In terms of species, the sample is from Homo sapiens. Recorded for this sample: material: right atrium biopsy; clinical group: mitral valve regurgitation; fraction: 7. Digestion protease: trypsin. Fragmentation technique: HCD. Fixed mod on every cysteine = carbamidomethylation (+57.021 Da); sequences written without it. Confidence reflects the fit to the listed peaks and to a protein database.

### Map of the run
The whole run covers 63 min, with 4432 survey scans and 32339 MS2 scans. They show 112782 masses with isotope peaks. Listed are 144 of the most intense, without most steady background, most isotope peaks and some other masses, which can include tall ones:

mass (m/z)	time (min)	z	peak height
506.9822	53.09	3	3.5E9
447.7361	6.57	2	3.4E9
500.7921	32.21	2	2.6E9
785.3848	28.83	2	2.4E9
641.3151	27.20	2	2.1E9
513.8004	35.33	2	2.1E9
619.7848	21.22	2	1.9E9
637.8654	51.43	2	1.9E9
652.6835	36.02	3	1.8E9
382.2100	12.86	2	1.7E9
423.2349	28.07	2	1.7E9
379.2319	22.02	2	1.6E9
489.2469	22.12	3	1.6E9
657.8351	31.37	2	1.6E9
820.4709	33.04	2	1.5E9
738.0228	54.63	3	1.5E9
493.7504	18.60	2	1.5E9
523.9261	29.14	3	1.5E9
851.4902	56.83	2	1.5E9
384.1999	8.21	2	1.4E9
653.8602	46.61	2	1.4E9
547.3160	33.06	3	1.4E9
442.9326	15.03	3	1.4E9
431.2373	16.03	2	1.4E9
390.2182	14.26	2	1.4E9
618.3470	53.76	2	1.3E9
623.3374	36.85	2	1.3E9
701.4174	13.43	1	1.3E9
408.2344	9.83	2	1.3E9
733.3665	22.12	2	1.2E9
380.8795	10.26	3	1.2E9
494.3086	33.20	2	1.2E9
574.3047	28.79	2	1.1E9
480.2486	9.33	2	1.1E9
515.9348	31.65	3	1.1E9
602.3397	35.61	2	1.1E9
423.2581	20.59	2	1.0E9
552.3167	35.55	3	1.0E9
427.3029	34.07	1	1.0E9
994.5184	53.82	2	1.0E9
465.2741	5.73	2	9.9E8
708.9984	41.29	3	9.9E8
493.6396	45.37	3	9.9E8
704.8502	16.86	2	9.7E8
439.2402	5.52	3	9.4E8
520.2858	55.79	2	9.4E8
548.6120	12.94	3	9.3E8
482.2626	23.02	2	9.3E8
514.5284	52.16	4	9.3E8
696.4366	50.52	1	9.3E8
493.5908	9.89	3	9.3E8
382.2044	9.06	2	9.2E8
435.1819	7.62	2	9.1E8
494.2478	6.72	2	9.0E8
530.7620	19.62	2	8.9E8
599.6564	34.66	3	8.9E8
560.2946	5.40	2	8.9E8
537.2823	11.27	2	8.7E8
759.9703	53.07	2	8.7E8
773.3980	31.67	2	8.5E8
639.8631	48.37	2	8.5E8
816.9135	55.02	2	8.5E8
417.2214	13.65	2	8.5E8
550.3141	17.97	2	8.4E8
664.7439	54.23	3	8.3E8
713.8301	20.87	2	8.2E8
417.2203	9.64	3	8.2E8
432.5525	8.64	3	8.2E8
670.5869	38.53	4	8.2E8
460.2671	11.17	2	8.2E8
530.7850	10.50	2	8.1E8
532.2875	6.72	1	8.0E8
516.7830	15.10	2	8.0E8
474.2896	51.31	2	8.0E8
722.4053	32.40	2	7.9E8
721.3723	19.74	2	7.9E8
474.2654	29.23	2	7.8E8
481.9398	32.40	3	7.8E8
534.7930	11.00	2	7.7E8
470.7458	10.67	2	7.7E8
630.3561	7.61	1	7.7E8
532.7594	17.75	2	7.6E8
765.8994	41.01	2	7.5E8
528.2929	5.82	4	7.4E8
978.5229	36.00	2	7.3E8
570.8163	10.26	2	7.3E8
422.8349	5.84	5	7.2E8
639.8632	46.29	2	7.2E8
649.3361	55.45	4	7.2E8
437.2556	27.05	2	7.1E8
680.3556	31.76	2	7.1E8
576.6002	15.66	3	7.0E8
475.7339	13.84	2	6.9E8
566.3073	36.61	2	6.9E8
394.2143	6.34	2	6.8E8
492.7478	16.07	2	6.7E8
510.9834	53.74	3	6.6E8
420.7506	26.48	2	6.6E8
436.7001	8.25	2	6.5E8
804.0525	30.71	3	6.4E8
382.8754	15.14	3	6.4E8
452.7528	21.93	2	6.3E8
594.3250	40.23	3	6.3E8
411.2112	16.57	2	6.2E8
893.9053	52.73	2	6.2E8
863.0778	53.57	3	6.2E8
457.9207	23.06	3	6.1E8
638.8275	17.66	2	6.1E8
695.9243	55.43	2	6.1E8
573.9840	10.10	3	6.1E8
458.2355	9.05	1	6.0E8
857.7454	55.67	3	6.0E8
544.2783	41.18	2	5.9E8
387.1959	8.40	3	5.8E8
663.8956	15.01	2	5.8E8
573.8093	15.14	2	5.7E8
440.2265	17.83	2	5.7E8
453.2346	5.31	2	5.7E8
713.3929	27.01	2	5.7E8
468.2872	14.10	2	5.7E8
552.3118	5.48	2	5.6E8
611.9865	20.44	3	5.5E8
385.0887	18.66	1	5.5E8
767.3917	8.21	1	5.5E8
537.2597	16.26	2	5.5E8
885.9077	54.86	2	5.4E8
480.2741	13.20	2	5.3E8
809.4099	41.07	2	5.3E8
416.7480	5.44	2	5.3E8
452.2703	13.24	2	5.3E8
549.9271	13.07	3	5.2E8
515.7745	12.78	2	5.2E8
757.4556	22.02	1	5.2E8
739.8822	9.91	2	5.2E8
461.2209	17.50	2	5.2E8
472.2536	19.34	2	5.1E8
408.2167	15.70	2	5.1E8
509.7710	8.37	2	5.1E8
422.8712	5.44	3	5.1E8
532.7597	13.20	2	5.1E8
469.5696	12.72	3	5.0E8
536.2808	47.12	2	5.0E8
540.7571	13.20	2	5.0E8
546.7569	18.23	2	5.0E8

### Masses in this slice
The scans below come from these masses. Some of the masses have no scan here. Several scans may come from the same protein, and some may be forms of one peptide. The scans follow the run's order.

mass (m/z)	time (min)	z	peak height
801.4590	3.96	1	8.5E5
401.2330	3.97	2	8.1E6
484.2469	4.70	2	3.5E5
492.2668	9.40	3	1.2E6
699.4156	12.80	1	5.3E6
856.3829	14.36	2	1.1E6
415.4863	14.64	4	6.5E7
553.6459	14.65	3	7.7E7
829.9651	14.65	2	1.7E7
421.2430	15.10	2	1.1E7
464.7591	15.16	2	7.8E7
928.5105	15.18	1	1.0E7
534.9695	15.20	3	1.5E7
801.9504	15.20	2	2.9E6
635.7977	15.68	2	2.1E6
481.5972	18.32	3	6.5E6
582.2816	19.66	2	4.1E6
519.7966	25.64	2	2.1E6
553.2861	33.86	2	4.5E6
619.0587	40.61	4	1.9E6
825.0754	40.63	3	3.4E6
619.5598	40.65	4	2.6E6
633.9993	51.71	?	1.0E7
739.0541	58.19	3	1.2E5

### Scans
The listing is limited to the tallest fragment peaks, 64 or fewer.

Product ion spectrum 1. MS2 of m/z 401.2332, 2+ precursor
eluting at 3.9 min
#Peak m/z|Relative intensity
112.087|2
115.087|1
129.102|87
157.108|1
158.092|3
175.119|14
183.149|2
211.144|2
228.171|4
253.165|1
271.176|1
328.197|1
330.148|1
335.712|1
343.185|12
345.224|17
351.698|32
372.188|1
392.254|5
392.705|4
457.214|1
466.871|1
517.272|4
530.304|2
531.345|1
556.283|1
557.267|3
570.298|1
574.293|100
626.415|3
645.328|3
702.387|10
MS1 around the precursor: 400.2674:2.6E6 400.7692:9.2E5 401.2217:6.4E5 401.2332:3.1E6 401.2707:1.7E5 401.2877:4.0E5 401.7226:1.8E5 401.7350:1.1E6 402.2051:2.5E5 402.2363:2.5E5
Explained peaks: 175.119 (y(1)) | 345.224 (y(3)) | 517.272 (y(5)) | 574.293 (y(6)) | 702.387 (y(7)) | 351.698 (y(7)^2) | 228.171 (b(2)) | 157.108 (y(1)-H2O) | 158.092 (y(1)-NH3) | 271.176 (y(2)-NH3) | 328.197 (y(3)-NH3) | 556.283 (y(6)-H2O) | 557.267 (y(6)-NH3) | 343.185 (y(7)-NH3^2) | 211.144 (b(2)-NH3) | 112.087 (imm R-NH3)
Shortlist: {"VKGGDGIR": 0.99}
Source protein: LIM and cysteine-rich domains protein 1 (LMCD1, Q9NZU5)

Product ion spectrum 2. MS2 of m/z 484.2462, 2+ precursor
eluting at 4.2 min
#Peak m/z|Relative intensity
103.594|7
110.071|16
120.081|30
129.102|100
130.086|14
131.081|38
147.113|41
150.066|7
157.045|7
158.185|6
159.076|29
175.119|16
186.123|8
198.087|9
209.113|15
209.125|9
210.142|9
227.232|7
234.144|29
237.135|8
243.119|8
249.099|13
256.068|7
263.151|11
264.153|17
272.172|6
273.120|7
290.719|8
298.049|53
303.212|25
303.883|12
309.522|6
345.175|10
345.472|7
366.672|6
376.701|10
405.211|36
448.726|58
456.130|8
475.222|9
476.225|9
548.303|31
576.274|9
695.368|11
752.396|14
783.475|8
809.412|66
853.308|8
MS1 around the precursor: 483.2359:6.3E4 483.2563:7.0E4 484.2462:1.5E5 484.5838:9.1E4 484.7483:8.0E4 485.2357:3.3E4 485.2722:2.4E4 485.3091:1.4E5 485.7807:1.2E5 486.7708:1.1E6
Explained peaks: 147.113 (y(1)) | 234.144 (y(2)) | 548.303 (y(5)) | 695.368 (y(6)) | 752.396 (y(7)) | 376.701 (y(7)^2) | 809.412 (y(8)) | 405.211 (y(8)^2) | 448.726 (y(9)^2) | 159.076 (b(2)) | 273.120 (b(4)) | 129.102 (y(1)-H2O) | 130.086 (y(1)-NH3) | 345.175 (y(3)-H2O) | 198.087 (b(3)-H2O) | 131.081 (a(2)) | 186.123 (int(GK)) | 120.081 (imm F)
Shortlist: {"ASGGFGKESK": 0.99}
Source protein: Leucine-rich repeat protein SHOC-2 (SHOC2, Q9UQ13)

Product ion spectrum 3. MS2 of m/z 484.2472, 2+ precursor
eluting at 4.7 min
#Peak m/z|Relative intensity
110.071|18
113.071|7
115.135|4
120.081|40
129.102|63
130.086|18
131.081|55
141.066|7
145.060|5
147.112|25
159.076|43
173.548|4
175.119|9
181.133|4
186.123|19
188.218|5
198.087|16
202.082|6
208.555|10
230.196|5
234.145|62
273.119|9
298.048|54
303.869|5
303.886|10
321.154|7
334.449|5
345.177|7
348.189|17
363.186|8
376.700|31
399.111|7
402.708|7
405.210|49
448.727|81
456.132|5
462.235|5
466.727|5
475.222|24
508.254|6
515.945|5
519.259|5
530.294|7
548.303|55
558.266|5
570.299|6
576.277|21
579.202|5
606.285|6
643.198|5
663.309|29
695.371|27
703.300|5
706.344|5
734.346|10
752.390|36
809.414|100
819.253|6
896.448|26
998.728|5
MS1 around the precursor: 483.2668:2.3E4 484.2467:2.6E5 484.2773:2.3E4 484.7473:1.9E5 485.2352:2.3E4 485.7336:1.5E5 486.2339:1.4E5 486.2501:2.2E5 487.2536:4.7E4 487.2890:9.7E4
The same precursor as scan 2. Recurring here: scan 2's y(2), y(5), y(6), y(7), y(7)^2, y(8), y(8)^2 and y(9)^2.
Explained peaks: 147.112 (y(1)) | 234.145 (y(2)) | 363.186 (y(3)) | 548.303 (y(5)) | 695.371 (y(6)) | 348.189 (y(6)^2) | 752.390 (y(7)) | 376.700 (y(7)^2) | 809.414 (y(8)) | 405.210 (y(8)^2) | 896.448 (y(9)) | 448.727 (y(9)^2) | 159.076 (b(2)) | 273.119 (b(4)) | 734.346 (b(8)) | 129.102 (y(1)-H2O) | 130.086 (y(1)-NH3) | 345.177 (y(3)-H2O) | 530.294 (y(5)-H2O) | 141.066 (b(2)-H2O) | 198.087 (b(3)-H2O) | 131.081 (a(2)) | 145.060 (int(SG)) | 186.123 (int(GK)) | 202.082 (int(SGG)) | 462.235 (int(FGKE)) | 120.081 (imm F)
Shortlist: {"ASGGFGKESK": 0.99}
Source protein: Leucine-rich repeat protein SHOC-2 (SHOC2, Q9UQ13)

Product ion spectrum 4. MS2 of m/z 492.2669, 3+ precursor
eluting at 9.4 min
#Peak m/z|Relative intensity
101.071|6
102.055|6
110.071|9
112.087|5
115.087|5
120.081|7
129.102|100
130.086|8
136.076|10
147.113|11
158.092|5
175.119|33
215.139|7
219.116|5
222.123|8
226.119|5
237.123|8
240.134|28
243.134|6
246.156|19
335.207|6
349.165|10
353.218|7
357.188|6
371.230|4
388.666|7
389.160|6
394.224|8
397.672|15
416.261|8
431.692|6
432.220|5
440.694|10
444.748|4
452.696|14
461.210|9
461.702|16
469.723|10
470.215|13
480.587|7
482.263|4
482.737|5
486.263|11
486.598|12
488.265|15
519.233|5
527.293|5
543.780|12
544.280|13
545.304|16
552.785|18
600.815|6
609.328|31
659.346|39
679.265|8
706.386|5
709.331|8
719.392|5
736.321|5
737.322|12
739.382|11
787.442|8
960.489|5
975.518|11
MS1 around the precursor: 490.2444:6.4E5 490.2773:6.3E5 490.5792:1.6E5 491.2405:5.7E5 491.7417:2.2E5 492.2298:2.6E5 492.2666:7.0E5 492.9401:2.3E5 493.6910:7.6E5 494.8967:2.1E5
Explained peaks: 175.119 (y(1)) | 416.261 (y(3)) | 545.304 (y(4)) | 659.346 (y(5)) | 787.442 (y(6)) | 394.224 (y(6)^2) | 444.748 (y(7)^2) | 975.518 (y(8)) | 488.265 (y(8)^2) | 552.785 (y(9)^2) | 609.328 (y(10)^2) | 371.230 (b(3)) | 158.092 (y(1)-NH3) | 527.293 (y(4)-H2O) | 543.780 (y(9)-H2O^2) | 600.815 (y(10)-NH3^2) | 240.134 (b(2)-H2O) | 353.218 (b(3)-H2O) | 482.263 (b(4)-H2O) | 102.055 (a(1)) | 486.263 (prec-H2O^3) | 215.139 (int(IE-CO)) | 243.134 (int(IE)) | 101.071 (imm Q) | 112.087 (imm R-NH3) | 486.598 (prec-H2O^3 13C) | 544.280 (y(9)-H2O^2 13C)
Shortlist: {"EKIESTKNEQLR": 0.99}
Source protein: Guanylate-binding protein 4 (GBP4, Q96PP9)

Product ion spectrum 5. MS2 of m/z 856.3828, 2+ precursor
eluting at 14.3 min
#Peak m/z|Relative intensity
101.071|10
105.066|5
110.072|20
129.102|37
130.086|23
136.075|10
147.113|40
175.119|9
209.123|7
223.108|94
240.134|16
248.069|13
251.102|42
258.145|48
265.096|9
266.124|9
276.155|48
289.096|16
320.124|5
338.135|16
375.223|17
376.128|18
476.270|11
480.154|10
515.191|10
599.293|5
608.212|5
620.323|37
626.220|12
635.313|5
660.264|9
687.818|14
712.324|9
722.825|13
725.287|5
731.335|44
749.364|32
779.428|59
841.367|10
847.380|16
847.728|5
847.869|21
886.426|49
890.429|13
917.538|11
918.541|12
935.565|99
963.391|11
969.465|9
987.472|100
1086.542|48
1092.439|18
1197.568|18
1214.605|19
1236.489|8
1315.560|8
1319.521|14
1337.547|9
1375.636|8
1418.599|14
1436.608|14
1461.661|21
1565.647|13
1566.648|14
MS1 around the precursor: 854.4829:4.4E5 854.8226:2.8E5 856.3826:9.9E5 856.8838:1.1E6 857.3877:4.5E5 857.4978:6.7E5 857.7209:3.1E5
Explained peaks: 147.113 (y(1)) | 276.155 (y(2)) | 375.223 (y(3)) | 476.270 (y(4)) | 620.323 (y(6)) | 749.364 (y(7)) | 886.426 (y(8)) | 987.472 (y(9)) | 1086.542 (y(10)) | 1214.605 (y(11)) | 687.818 (y(12)^2) | 1461.661 (y(13)) | 731.335 (y(13)^2) | 251.102 (b(2)) | 338.135 (b(3)) | 626.220 (b(5)) | 725.287 (b(6)) | 963.391 (b(8)) | 1092.439 (b(9)) | 1236.489 (b(11)) | 1337.547 (b(12)) | 1436.608 (b(13)) | 1565.647 (b(14)) | 129.102 (y(1)-H2O) | 130.086 (y(1)-NH3) | 258.145 (y(2)-H2O) | 969.465 (y(9)-H2O) | 1197.568 (y(11)-NH3) | 599.293 (y(11)-NH3^2) | 722.825 (y(13)-NH3^2) | 320.124 (b(3)-H2O) | 480.154 (b(4)-H2O) | 608.212 (b(5)-H2O) | 1319.521 (b(12)-H2O) | 660.264 (b(12)-H2O^2) | 1418.599 (b(13)-H2O) | 223.108 (a(2)) | 847.380 (prec-H2O^2) | 847.869 (prec-NH3^2) | 248.069 (int(SC)) | 289.096 (int(CQ)) | 376.128 (int(SCQ)) | 101.071 (imm Q) | 110.072 (imm H) | 136.075 (imm Y) | 1566.648 (b(14) 13C)
Shortlist: {"SYSCQVTHEGSTVEK": 0.99}
Source protein: Immunoglobulin lambda-1 light chain (P0DOX8) (or a close relative)

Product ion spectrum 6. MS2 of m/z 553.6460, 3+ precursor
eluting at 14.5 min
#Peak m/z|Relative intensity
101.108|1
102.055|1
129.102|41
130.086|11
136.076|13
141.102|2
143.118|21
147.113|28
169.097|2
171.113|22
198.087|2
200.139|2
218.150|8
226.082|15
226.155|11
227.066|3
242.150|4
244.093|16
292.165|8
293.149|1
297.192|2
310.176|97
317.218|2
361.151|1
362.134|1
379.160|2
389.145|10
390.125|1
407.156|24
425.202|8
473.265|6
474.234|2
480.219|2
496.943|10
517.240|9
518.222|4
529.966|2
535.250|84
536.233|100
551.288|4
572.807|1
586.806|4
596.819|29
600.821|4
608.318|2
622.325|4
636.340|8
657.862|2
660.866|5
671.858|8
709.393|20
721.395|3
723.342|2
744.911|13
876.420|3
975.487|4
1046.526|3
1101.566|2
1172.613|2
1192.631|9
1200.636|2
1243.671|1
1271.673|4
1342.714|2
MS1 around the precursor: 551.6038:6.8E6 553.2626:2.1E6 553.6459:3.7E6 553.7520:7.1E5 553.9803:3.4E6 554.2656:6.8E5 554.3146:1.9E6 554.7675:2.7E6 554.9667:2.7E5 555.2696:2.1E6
Explained peaks: 147.113 (y(1)) | 218.150 (y(2)) | 317.218 (y(3)) | 1192.631 (y(11)) | 596.819 (y(11)^2) | 660.866 (y(12)^2) | 709.393 (y(13)^2) | 473.265 (y(13)^3) | 744.911 (y(14)^2) | 496.943 (y(14)^3) | 529.966 (y(15)^3) | 171.113 (b(2)) | 242.150 (b(3)) | 622.325 (b(12)^2) | 1342.714 (b(13)) | 671.858 (b(13)^2) | 721.395 (b(14)^2) | 129.102 (y(1)-H2O) | 130.086 (y(1)-NH3) | 200.139 (y(2)-H2O) | 143.118 (a(2)) | 297.192 (int(APK)) | 101.108 (imm K) | 102.055 (imm E) | 136.076 (imm Y)
Shortlist: {"AVAPKPSSRGEYVVAK": 0.99}
Source protein: NADH dehydrogenase [ubiquinone] iron-sulfur protein 7, mitochondrial (NDUFS7, O75251)

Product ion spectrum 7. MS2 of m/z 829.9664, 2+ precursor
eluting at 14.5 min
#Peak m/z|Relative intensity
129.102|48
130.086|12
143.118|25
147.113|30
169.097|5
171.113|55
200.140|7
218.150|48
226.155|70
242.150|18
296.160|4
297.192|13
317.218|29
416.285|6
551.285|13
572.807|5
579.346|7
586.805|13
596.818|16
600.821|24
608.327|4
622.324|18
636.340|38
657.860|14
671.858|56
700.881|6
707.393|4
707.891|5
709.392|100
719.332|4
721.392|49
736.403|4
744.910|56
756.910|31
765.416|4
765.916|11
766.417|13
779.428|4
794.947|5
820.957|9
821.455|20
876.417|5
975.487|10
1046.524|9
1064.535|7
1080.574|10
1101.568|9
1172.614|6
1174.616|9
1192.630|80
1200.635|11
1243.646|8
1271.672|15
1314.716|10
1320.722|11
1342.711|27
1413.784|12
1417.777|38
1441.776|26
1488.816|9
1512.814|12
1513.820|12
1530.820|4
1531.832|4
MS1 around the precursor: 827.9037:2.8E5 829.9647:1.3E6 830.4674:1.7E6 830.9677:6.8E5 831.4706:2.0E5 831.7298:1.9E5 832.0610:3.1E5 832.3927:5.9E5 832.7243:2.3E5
Same neutral mass as scan 6, in a different charge state and at about the same time. Recurring here: that scan's b(14)^2, y(1), y(2), y(3), y(11), y(11)^2, y(13)^2 and y(14)^2.
Explained peaks: 147.113 (y(1)) | 218.150 (y(2)) | 317.218 (y(3)) | 416.285 (y(4)) | 579.346 (y(5)) | 765.416 (y(7)) | 1192.630 (y(11)) | 596.818 (y(11)^2) | 1320.722 (y(12)) | 1417.777 (y(13)) | 709.392 (y(13)^2) | 1488.816 (y(14)) | 744.910 (y(14)^2) | 171.113 (b(2)) | 242.150 (b(3)) | 1080.574 (b(11)) | 1243.646 (b(12)) | 622.324 (b(12)^2) | 1342.711 (b(13)) | 671.858 (b(13)^2) | 1441.776 (b(14)) | 721.392 (b(14)^2) | 1512.814 (b(15)) | 756.910 (b(15)^2) | 129.102 (y(1)-H2O) | 130.086 (y(1)-NH3) | 200.140 (y(2)-H2O) | 1174.616 (y(11)-H2O) | 700.881 (y(13)-NH3^2) | 736.403 (y(14)-NH3^2) | 143.118 (a(2)) | 1314.716 (a(13)) | 1413.784 (a(14)) | 820.957 (prec-H2O^2) | 821.455 (prec-NH3^2) | 169.097 (int(AP)) | 226.155 (int(PK)) | 297.192 (int(APK)) | 1513.820 (b(15) 13C)
Shortlist: {"AVAPKPSSRGEYVVAK": 0.99}
Source protein: NADH dehydrogenase [ubiquinone] iron-sulfur protein 7, mitochondrial (NDUFS7, O75251)

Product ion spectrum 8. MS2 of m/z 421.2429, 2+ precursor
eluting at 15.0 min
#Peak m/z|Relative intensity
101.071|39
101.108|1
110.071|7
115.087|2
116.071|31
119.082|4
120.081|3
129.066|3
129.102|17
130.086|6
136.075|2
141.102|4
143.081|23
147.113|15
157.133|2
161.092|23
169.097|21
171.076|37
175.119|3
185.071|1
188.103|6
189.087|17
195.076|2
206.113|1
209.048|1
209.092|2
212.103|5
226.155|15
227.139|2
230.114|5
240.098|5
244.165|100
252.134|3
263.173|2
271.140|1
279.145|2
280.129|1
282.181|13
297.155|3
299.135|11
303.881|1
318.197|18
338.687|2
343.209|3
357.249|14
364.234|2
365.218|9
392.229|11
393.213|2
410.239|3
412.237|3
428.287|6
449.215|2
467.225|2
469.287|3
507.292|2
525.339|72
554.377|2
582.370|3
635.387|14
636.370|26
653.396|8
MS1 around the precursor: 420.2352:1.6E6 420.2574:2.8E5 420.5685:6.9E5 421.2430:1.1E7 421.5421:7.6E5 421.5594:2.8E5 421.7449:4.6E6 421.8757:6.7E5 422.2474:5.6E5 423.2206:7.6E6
Explained peaks: 147.113 (y(1)) | 244.165 (y(2)) | 357.249 (y(3)) | 428.287 (y(4)) | 525.339 (y(5)) | 263.173 (y(5)^2) | 653.396 (y(6)) | 189.087 (b(2)) | 129.102 (y(1)-H2O) | 130.086 (y(1)-NH3) | 226.155 (y(2)-H2O) | 227.139 (y(2)-NH3) | 636.370 (y(6)-NH3) | 171.076 (b(2)-H2O) | 299.135 (b(3)-H2O) | 467.225 (b(5)-H2O) | 161.092 (a(2)) | 412.237 (prec-H2O^2) | 141.102 (int(PA-CO)) | 169.097 (int(PA)) | 212.103 (int(TQ-H2O)) | 230.114 (int(TQ)) | 282.181 (int(PAL)) | 297.155 (int(QPA)) | 410.239 (int(QPAL)) | 101.071 (imm Q) | 101.108 (imm K)
Shortlist: {"STQPALPK": 0.99}
Source protein: NADH dehydrogenase [ubiquinone] iron-sulfur protein 7, mitochondrial (NDUFS7, O75251)

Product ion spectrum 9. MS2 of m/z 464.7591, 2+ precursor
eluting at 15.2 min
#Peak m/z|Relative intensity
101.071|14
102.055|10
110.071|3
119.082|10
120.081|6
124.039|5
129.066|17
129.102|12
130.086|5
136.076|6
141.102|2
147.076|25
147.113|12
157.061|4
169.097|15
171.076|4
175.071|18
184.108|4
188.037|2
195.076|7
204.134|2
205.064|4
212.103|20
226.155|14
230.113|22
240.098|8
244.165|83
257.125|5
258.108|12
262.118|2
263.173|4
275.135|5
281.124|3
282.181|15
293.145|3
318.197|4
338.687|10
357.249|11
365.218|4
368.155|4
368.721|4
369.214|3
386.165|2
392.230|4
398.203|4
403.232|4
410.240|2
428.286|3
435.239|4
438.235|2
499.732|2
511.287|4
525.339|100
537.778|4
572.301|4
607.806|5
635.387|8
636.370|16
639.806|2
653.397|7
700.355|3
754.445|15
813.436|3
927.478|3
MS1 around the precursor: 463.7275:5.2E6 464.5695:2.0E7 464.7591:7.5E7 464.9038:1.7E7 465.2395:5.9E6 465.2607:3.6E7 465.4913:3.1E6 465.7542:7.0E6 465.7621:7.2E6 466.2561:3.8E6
Against scan 8, this peptide measures about 87.03 Da heavier. Recurring here: scan 8's y(1), y(2), y(3), y(4), y(5), y(5)^2 and y(6).
Explained peaks: 147.113 (y(1)) | 244.165 (y(2)) | 357.249 (y(3)) | 428.286 (y(4)) | 525.339 (y(5)) | 263.173 (y(5)^2) | 653.397 (y(6)) | 754.445 (y(7)) | 175.071 (b(2)) | 129.102 (y(1)-H2O) | 130.086 (y(1)-NH3) | 226.155 (y(2)-H2O) | 636.370 (y(6)-NH3) | 368.721 (y(7)-H2O^2) | 369.214 (y(7)-NH3^2) | 157.061 (b(2)-H2O) | 258.108 (b(3)-H2O) | 386.165 (b(4)-H2O) | 147.076 (a(2)) | 141.102 (int(PA-CO)) | 169.097 (int(PA)) | 212.103 (int(TQ-H2O)) | 230.113 (int(TQ)) | 282.181 (int(PAL)) | 398.203 (int(TQPA)) | 410.240 (int(QPAL)) | 101.071 (imm Q)
Shortlist: {"SSTQPALPK": 0.99}
Source protein: NADH dehydrogenase [ubiquinone] iron-sulfur protein 7, mitochondrial (NDUFS7, O75251)

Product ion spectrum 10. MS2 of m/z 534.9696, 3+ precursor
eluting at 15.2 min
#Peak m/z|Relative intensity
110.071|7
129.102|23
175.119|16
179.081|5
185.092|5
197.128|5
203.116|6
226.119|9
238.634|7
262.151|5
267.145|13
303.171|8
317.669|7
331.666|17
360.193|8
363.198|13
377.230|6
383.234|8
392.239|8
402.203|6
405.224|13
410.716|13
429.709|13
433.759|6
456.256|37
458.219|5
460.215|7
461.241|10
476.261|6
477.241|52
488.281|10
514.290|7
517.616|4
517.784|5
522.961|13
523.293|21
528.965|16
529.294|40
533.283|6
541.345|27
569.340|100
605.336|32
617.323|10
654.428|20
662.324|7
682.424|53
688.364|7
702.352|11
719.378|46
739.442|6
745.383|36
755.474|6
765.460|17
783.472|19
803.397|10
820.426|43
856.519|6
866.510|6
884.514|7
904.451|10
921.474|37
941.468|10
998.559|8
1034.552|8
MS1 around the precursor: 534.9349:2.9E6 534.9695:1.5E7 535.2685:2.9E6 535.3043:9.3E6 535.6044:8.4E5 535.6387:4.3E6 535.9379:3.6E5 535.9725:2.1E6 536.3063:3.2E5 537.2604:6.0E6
Explained peaks: 175.119 (y(1)) | 262.151 (y(2)) | 363.198 (y(3)) | 477.241 (y(4)) | 605.336 (y(5)) | 303.171 (y(5)^2) | 719.378 (y(6)) | 360.193 (y(6)^2) | 820.426 (y(7)) | 410.716 (y(7)^2) | 921.474 (y(8)) | 461.241 (y(8)^2) | 1034.552 (y(9)) | 517.784 (y(9)^2) | 456.256 (b(4)) | 569.340 (b(5)) | 682.424 (b(6)) | 783.472 (b(7)) | 392.239 (b(7)^2) | 884.514 (b(8)) | 998.559 (b(9)) | 460.215 (y(4)-NH3) | 702.352 (y(6)-NH3) | 803.397 (y(7)-NH3) | 402.203 (y(7)-NH3^2) | 904.451 (y(8)-NH3) | 765.460 (b(7)-H2O) | 383.234 (b(7)-H2O^2) | 866.510 (b(8)-H2O) | 433.759 (b(8)-H2O^2) | 541.345 (a(5)) | 654.428 (a(6)) | 755.474 (a(7)) | 856.519 (a(8)) | 528.965 (prec-H2O^3) | 529.294 (prec-NH3^3)
Shortlist: {"REIGILTTNKNTSR": 0.99}
Source protein: Abl interactor 1 (ABI1, Q8IZP0) (or a close relative)

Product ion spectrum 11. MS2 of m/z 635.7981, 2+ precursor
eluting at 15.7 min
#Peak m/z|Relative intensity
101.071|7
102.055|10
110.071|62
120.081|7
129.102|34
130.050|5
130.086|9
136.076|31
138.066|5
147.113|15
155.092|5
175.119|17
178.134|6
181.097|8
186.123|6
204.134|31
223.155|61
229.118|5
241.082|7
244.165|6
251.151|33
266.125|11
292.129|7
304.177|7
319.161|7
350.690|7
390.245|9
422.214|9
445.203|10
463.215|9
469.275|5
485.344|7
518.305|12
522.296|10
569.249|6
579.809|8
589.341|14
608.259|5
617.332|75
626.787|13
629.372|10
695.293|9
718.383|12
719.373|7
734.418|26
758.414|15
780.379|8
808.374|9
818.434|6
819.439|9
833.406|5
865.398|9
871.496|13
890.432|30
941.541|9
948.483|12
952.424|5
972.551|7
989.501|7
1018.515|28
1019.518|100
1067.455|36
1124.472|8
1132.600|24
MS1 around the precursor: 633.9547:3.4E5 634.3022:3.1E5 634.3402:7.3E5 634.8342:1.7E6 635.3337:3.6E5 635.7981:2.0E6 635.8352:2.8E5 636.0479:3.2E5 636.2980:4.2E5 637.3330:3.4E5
Explained peaks: 147.113 (y(1)) | 204.134 (y(2)) | 319.161 (y(3)) | 463.215 (y(5)) | 608.259 (b(5)) | 695.293 (b(6)) | 808.374 (b(7)) | 865.398 (b(8)) | 952.424 (b(9)) | 1067.455 (b(10)) | 1124.472 (b(11)) | 129.102 (y(1)-H2O) | 130.086 (y(1)-NH3) | 186.123 (y(2)-H2O) | 445.203 (y(5)-H2O) | 780.379 (a(7)) | 626.787 (prec-H2O^2) | 120.081 (imm F)
Shortlist: {"CRSGFSLGSDGK": 0.99}
Source protein: Prolow-density lipoprotein receptor-related protein 1 (LRP1, Q07954)

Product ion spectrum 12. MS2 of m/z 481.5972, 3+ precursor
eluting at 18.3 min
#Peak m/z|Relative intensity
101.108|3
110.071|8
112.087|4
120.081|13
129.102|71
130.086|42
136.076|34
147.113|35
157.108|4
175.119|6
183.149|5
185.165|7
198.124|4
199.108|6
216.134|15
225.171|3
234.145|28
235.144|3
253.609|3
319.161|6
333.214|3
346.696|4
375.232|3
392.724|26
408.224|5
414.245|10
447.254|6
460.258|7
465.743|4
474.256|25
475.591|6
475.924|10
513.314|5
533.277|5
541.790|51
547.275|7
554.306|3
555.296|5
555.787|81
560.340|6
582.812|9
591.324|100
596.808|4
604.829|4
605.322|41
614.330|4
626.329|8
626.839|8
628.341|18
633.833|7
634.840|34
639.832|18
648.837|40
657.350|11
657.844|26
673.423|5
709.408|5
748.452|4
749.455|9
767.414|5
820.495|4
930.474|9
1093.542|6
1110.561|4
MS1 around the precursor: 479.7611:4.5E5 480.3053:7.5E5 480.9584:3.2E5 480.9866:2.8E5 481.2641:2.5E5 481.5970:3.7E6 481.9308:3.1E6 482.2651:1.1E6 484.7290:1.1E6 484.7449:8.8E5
Explained peaks: 147.113 (y(1)) | 234.145 (y(2)) | 333.214 (y(3)) | 408.224 (y(6)^2) | 930.474 (y(7)) | 414.245 (b(4)) | 513.314 (b(5)) | 628.341 (b(6)) | 392.724 (b(7)^2) | 474.256 (b(8)^2) | 1110.561 (b(9)) | 555.787 (b(9)^2) | 605.322 (b(10)^2) | 648.837 (b(11)^2) | 129.102 (y(1)-H2O) | 130.086 (y(1)-NH3) | 216.134 (y(2)-H2O) | 634.840 (y(11)-H2O^2) | 767.414 (b(7)-NH3) | 1093.542 (b(9)-NH3) | 547.275 (b(9)-NH3^2) | 596.808 (b(10)-NH3^2) | 639.832 (b(11)-H2O^2) | 475.591 (prec-H2O^3) | 475.924 (prec-NH3^3) | 101.108 (imm K) | 112.087 (imm R-NH3) | 136.076 (imm Y)
Shortlist: {"RISGVDRYYVSK": 0.99}
Source protein: NADH dehydrogenase [ubiquinone] 1 alpha subcomplex subunit 1 (NDUFA1, O15239)

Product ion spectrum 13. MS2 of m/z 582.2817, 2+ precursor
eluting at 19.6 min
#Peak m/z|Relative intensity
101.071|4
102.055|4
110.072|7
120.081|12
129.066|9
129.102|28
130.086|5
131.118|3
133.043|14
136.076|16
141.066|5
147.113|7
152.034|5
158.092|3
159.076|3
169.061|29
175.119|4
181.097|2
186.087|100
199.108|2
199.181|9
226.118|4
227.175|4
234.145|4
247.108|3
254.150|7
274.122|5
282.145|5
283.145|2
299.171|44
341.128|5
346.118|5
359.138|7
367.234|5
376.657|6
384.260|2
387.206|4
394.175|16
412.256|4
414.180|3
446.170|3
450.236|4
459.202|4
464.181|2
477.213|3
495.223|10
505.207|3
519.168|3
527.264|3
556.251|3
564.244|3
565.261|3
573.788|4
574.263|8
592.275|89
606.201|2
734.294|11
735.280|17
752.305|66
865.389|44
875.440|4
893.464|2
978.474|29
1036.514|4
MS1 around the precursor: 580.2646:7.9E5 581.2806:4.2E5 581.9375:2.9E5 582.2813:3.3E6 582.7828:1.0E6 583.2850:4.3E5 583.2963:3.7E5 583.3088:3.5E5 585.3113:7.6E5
Explained peaks: 147.113 (y(1)) | 234.145 (y(2)) | 394.175 (y(3)) | 495.223 (y(4)) | 592.275 (y(5)) | 752.305 (y(6)) | 376.657 (y(6)^2) | 865.389 (y(7)) | 978.474 (y(8)) | 186.087 (b(2)) | 299.171 (b(3)) | 412.256 (b(4)) | 129.102 (y(1)-H2O) | 130.086 (y(1)-NH3) | 477.213 (y(4)-H2O) | 574.263 (y(5)-H2O) | 734.294 (y(6)-H2O) | 735.280 (y(6)-NH3) | 169.061 (b(2)-NH3) | 282.145 (b(3)-NH3) | 158.092 (a(2)) | 384.260 (a(4)) | 181.097 (int(PT-H2O)) | 199.108 (int(PT)) | 199.181 (int(LL-CO)) | 227.175 (int(LL)) | 274.122 (int(LC)) | 341.128 (int(CPT-H2O)) | 359.138 (int(CPT)) | 387.206 (int(LLC)) | 446.170 (int(PTCS)) | 519.168 (int(CPTC)) | 101.071 (imm Q) | 133.043 (imm C(cam))
Shortlist: {"GQLLCPTCSK": 0.99}
Source protein: LIM and cysteine-rich domains protein 1 (LMCD1, Q9NZU5)

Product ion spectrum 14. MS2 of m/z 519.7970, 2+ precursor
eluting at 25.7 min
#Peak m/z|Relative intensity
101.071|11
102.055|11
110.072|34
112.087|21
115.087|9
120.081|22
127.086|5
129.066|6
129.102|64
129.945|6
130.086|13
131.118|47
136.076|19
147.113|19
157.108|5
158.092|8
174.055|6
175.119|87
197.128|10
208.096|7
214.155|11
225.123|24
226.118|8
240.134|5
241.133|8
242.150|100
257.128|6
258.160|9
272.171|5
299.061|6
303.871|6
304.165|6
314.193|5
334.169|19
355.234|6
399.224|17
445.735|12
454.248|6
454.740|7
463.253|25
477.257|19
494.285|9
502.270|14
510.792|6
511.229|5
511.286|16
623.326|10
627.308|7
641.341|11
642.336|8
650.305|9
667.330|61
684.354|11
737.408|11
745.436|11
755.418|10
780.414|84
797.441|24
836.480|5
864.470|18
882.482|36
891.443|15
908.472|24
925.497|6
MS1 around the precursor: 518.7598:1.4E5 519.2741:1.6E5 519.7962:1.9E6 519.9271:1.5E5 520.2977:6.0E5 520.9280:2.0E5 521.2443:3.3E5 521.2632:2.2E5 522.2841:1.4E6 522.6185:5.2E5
Explained peaks: 175.119 (y(1)) | 494.285 (y(3)) | 684.354 (y(4)) | 797.441 (y(5)) | 399.224 (y(5)^2) | 925.497 (y(6)) | 463.253 (y(6)^2) | 242.150 (b(2)) | 355.234 (b(3)) | 864.470 (b(6)) | 157.108 (y(1)-H2O) | 158.092 (y(1)-NH3) | 314.193 (y(2)-NH3) | 477.257 (y(3)-NH3) | 667.330 (y(4)-NH3) | 334.169 (y(4)-NH3^2) | 780.414 (y(5)-NH3) | 908.472 (y(6)-NH3) | 454.740 (y(6)-NH3^2) | 225.123 (b(2)-NH3) | 214.155 (a(2)) | 836.480 (a(6)) | 510.792 (prec-H2O^2) | 511.286 (prec-NH3^2) | 304.165 (int(IW[Trp->Kynurenin])) | 623.326 (int(IW[Trp->Kynurenin]YR)) | 101.071 (imm Q) | 112.087 (imm R-NH3) | 136.076 (imm Y)
Shortlist: {"LQIW[Trp->Kynurenin]YRR": 0.90}
Source protein: NADH dehydrogenase [ubiquinone] iron-sulfur protein 7, mitochondrial (NDUFS7, O75251)

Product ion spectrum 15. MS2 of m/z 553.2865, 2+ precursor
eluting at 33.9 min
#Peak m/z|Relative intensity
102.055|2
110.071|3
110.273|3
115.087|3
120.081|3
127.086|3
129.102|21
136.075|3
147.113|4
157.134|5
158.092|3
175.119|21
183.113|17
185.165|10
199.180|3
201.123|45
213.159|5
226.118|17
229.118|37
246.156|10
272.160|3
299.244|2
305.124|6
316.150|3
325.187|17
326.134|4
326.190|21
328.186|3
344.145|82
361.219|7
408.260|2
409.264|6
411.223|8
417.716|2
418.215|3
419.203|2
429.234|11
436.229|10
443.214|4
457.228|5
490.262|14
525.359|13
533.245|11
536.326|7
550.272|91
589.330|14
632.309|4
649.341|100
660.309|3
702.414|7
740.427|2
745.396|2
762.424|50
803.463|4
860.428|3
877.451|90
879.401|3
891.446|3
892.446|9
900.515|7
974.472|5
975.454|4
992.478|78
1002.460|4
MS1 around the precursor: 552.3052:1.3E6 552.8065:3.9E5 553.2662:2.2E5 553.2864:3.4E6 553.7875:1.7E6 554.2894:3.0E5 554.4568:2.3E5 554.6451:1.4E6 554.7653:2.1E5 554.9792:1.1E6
Explained peaks: 175.119 (y(1)) | 246.156 (y(2)) | 436.229 (y(3)) | 550.272 (y(4)) | 649.341 (y(5)) | 762.424 (y(6)) | 877.451 (y(7)) | 992.478 (y(8)) | 229.118 (b(2)) | 344.145 (b(3)) | 457.228 (b(4)) | 158.092 (y(1)-NH3) | 419.203 (y(3)-NH3) | 533.245 (y(4)-NH3) | 632.309 (y(5)-NH3) | 745.396 (y(6)-NH3) | 974.472 (y(8)-H2O) | 975.454 (y(8)-NH3) | 326.134 (b(3)-H2O) | 201.123 (a(2)) | 316.150 (a(3)) | 429.234 (a(4)) | 185.165 (int(LV-CO)) | 213.159 (int(LV)) | 305.124 (int(NW[Trp->Kynurenin])) | 328.186 (int(DLV)) | 443.214 (int(DDLV))
Shortlist: {"LDDLVNW[Trp->Kynurenin]AR": 0.90}
Source protein: NADH dehydrogenase [ubiquinone] iron-sulfur protein 7, mitochondrial (NDUFS7, O75251)

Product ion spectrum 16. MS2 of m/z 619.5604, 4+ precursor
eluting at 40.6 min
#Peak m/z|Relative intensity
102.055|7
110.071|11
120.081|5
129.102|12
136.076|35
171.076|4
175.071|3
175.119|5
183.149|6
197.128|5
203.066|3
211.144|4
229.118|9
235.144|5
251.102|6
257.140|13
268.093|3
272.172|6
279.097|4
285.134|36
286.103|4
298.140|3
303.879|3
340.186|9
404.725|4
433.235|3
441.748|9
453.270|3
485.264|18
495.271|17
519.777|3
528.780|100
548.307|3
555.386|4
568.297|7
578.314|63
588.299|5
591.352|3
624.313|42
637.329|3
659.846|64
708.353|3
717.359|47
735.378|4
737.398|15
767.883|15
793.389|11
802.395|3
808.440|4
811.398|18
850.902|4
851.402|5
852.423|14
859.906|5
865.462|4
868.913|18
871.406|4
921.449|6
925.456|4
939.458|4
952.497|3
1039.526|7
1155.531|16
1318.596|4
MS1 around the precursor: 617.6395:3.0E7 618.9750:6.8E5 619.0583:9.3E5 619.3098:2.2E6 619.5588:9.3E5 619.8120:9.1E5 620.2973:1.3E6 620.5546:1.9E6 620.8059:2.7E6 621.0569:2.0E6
Explained peaks: 175.119 (y(1)) | 272.172 (y(2)) | 441.748 (y(8)^2) | 485.264 (y(9)^2) | 528.780 (y(10)^2) | 578.314 (y(11)^2) | 659.846 (y(12)^2) | 717.359 (y(13)^2) | 767.883 (y(14)^2) | 811.398 (y(15)^2) | 868.913 (y(16)^2) | 925.456 (y(17)^2) | 285.134 (b(2)) | 495.271 (b(4)) | 624.313 (b(5)) | 737.398 (b(6)) | 852.423 (b(7)) | 939.458 (b(8)) | 1155.531 (b(10)) | 1318.596 (b(11)) | 808.440 (y(7)-NH3) | 404.725 (y(7)-NH3^2) | 865.462 (y(8)-NH3) | 433.235 (y(8)-NH3^2) | 952.497 (y(9)-NH3) | 1039.526 (y(10)-NH3) | 519.777 (y(10)-H2O^2) | 708.353 (y(13)-H2O^2) | 802.395 (y(15)-H2O^2) | 859.906 (y(16)-H2O^2) | 921.449 (b(8)-H2O) | 257.140 (a(2)) | 175.071 (int(SS)) | 183.149 (int(PI-CO)) | 203.066 (int(DS)) | 211.144 (int(PI)) | 229.118 (int(ID)) | 251.102 (int(DY-CO)) | 279.097 (int(DY)) | 340.186 (int(PIE)) | 453.270 (int(PIEI)) | 568.297 (int(PIEID)) | 102.055 (imm E) | 110.071 (imm H) | 120.081 (imm F) | 136.076 (imm Y)
Shortlist: {"HFPIEIDSTDYVSSGPSVRNPR picked at isotope +2": 0.99}
Source protein: Small ribosomal subunit protein mS35 (MRPS35, P82673)

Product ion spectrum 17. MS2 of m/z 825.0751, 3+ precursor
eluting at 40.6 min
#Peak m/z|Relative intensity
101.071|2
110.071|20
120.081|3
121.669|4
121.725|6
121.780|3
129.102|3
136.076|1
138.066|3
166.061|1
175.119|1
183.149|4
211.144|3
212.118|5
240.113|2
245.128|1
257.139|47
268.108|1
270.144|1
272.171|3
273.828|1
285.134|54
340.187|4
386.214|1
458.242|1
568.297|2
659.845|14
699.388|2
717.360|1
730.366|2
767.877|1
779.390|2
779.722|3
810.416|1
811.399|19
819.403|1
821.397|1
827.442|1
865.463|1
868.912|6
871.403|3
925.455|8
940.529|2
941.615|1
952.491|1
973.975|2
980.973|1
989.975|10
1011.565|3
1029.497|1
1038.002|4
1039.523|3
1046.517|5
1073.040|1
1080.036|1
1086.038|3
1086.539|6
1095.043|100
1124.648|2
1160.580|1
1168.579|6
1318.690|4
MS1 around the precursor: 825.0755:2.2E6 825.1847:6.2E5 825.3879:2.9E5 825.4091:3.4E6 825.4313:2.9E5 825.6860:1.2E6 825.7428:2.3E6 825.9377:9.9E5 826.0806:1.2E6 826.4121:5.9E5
Explained peaks: 175.119 (y(1)) | 272.171 (y(2)) | 386.214 (y(3)) | 1318.690 (y(12)) | 659.845 (y(12)^2) | 717.360 (y(13)^2) | 767.877 (y(14)^2) | 811.399 (y(15)^2) | 868.912 (y(16)^2) | 925.455 (y(17)^2) | 989.975 (y(18)^2) | 1046.517 (y(19)^2) | 1095.043 (y(20)^2) | 730.366 (y(20)^3) | 1168.579 (y(21)^2) | 779.390 (y(21)^3) | 285.134 (b(2)) | 865.463 (y(8)-NH3) | 952.491 (y(9)-NH3) | 1039.523 (y(10)-NH3) | 980.973 (y(18)-H2O^2) | 1038.002 (y(19)-NH3^2) | 1086.038 (y(20)-H2O^2) | 1086.539 (y(20)-NH3^2) | 257.139 (a(2)) | 819.403 (prec-NH3^3) | 183.149 (int(PI-CO)) | 211.144 (int(PI)) | 245.128 (int(FP)) | 340.187 (int(PIE)) | 568.297 (int(PIEID)) | 110.071 (imm H) | 120.081 (imm F) | 136.076 (imm Y) | 779.722 (y(21)^3 13C)
Shortlist: {"HFPIEIDSTDYVSSGPSVRNPR": 0.99}
Source protein: Small ribosomal subunit protein mS35 (MRPS35, P82673)

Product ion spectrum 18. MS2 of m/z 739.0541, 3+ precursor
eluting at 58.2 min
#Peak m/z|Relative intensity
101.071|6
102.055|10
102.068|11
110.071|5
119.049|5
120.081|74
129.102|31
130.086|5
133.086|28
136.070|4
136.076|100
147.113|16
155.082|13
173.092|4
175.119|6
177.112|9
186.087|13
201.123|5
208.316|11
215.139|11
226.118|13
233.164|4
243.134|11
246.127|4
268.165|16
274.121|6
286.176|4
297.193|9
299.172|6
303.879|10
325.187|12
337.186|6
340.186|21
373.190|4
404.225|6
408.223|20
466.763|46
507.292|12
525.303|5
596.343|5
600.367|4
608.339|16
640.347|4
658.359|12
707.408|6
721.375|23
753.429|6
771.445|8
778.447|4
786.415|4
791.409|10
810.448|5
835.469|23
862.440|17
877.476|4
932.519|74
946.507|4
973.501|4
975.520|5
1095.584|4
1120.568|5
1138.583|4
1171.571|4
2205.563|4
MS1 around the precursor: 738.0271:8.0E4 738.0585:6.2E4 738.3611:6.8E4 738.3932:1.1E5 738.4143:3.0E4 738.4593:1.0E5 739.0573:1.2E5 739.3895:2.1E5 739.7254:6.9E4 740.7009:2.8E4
Explained peaks: 147.113 (y(1)) | 337.186 (y(2)) | 408.223 (y(3)) | 507.292 (y(4)) | 608.339 (y(5)) | 707.408 (y(6)) | 778.447 (y(7)) | 835.469 (y(8)) | 932.519 (y(9)) | 466.763 (y(9)^2) | 1095.584 (y(10)) | 173.092 (b(2)) | 286.176 (b(3)) | 658.359 (b(6)) | 771.445 (b(7)) | 973.501 (b(9)) | 1120.568 (b(10)) | 129.102 (y(1)-H2O) | 130.086 (y(1)-NH3) | 155.082 (b(2)-H2O) | 268.165 (b(3)-H2O) | 640.347 (b(6)-H2O) | 753.429 (b(7)-H2O) | 201.123 (int(IS)) | 215.139 (int(TL)) | 226.118 (int(PGA)) | 246.127 (int(CL-CO)) | 274.121 (int(CL)) | 325.187 (int(PGAV)) | 373.190 (int(LVC)) | 525.303 (int(PGAVTV)) | 120.081 (imm F) | 136.076 (imm Y)
Shortlist: {"ATLVCLISDFYPGAVTVAW[Trp->Kynurenin]K": 0.90}
Source protein: Immunoglobulin lambda-1 light chain (P0DOX8) (or a close relative)

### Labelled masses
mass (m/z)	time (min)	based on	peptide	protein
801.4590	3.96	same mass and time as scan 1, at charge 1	VKGGDGIR	LMCD1
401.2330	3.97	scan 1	VKGGDGIR	LMCD1
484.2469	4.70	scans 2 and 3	ASGGFGKESK	SHOC2
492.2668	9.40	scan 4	EKIESTKNEQLR	GBP4
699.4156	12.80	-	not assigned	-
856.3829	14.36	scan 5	SYSCQVTHEGSTVEK	Immunoglobulin lambda-1 light chain (P0DOX8) (or a close relative)
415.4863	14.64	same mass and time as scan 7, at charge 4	AVAPKPSSRGEYVVAK	NDUFS7
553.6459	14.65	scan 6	AVAPKPSSRGEYVVAK	NDUFS7
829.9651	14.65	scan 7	AVAPKPSSRGEYVVAK	NDUFS7
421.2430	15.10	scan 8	STQPALPK	NDUFS7
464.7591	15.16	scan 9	SSTQPALPK	NDUFS7
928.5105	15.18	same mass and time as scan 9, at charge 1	SSTQPALPK	NDUFS7
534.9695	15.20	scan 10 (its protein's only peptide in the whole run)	REIGILTTNKNTSR	ABI1 (or a close relative) (rests on one peptide)
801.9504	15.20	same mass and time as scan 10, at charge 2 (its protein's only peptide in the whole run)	REIGILTTNKNTSR	ABI1 (or a close relative) (rests on one peptide)
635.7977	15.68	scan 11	CRSGFSLGSDGK	LRP1
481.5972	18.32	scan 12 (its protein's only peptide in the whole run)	RISGVDRYYVSK	NDUFA1 (rests on one peptide)
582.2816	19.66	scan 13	GQLLCPTCSK	LMCD1
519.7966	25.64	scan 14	LQIW[Trp->Kynurenin]YRR	NDUFS7
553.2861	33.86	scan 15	LDDLVNW[Trp->Kynurenin]AR	NDUFS7
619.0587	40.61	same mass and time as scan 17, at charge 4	HFPIEIDSTDYVSSGPSVRNPR	MRPS35
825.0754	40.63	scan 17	HFPIEIDSTDYVSSGPSVRNPR	MRPS35
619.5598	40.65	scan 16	HFPIEIDSTDYVSSGPSVRNPR picked at isotope +2	MRPS35
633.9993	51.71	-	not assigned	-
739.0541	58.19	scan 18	ATLVCLISDFYPGAVTVAW[Trp->Kynurenin]K	Immunoglobulin lambda-1 light chain (P0DOX8) (or a close relative)

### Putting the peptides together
- Scans 1 and 13: 2 peptides of LIM and cysteine-rich domains protein 1 (LMCD1, Q9NZU5). These scans cover residues 85-92 and 352-361 of its 365 residues.
- Scans 5 and 18: 2 peptides of Immunoglobulin lambda-1 light chain (P0DOX8). These scans cover residues 134-153 and 194-208 of its 216 residues. Each could also come from a close relative.
- Scans 6, 7, 8, 9, 14 and 15: 5 peptides of NADH dehydrogenase [ubiquinone] iron-sulfur protein 7, mitochondrial (NDUFS7, O75251). These scans cover residues 40-48, 51-75 and 207-213 of its 213 residues.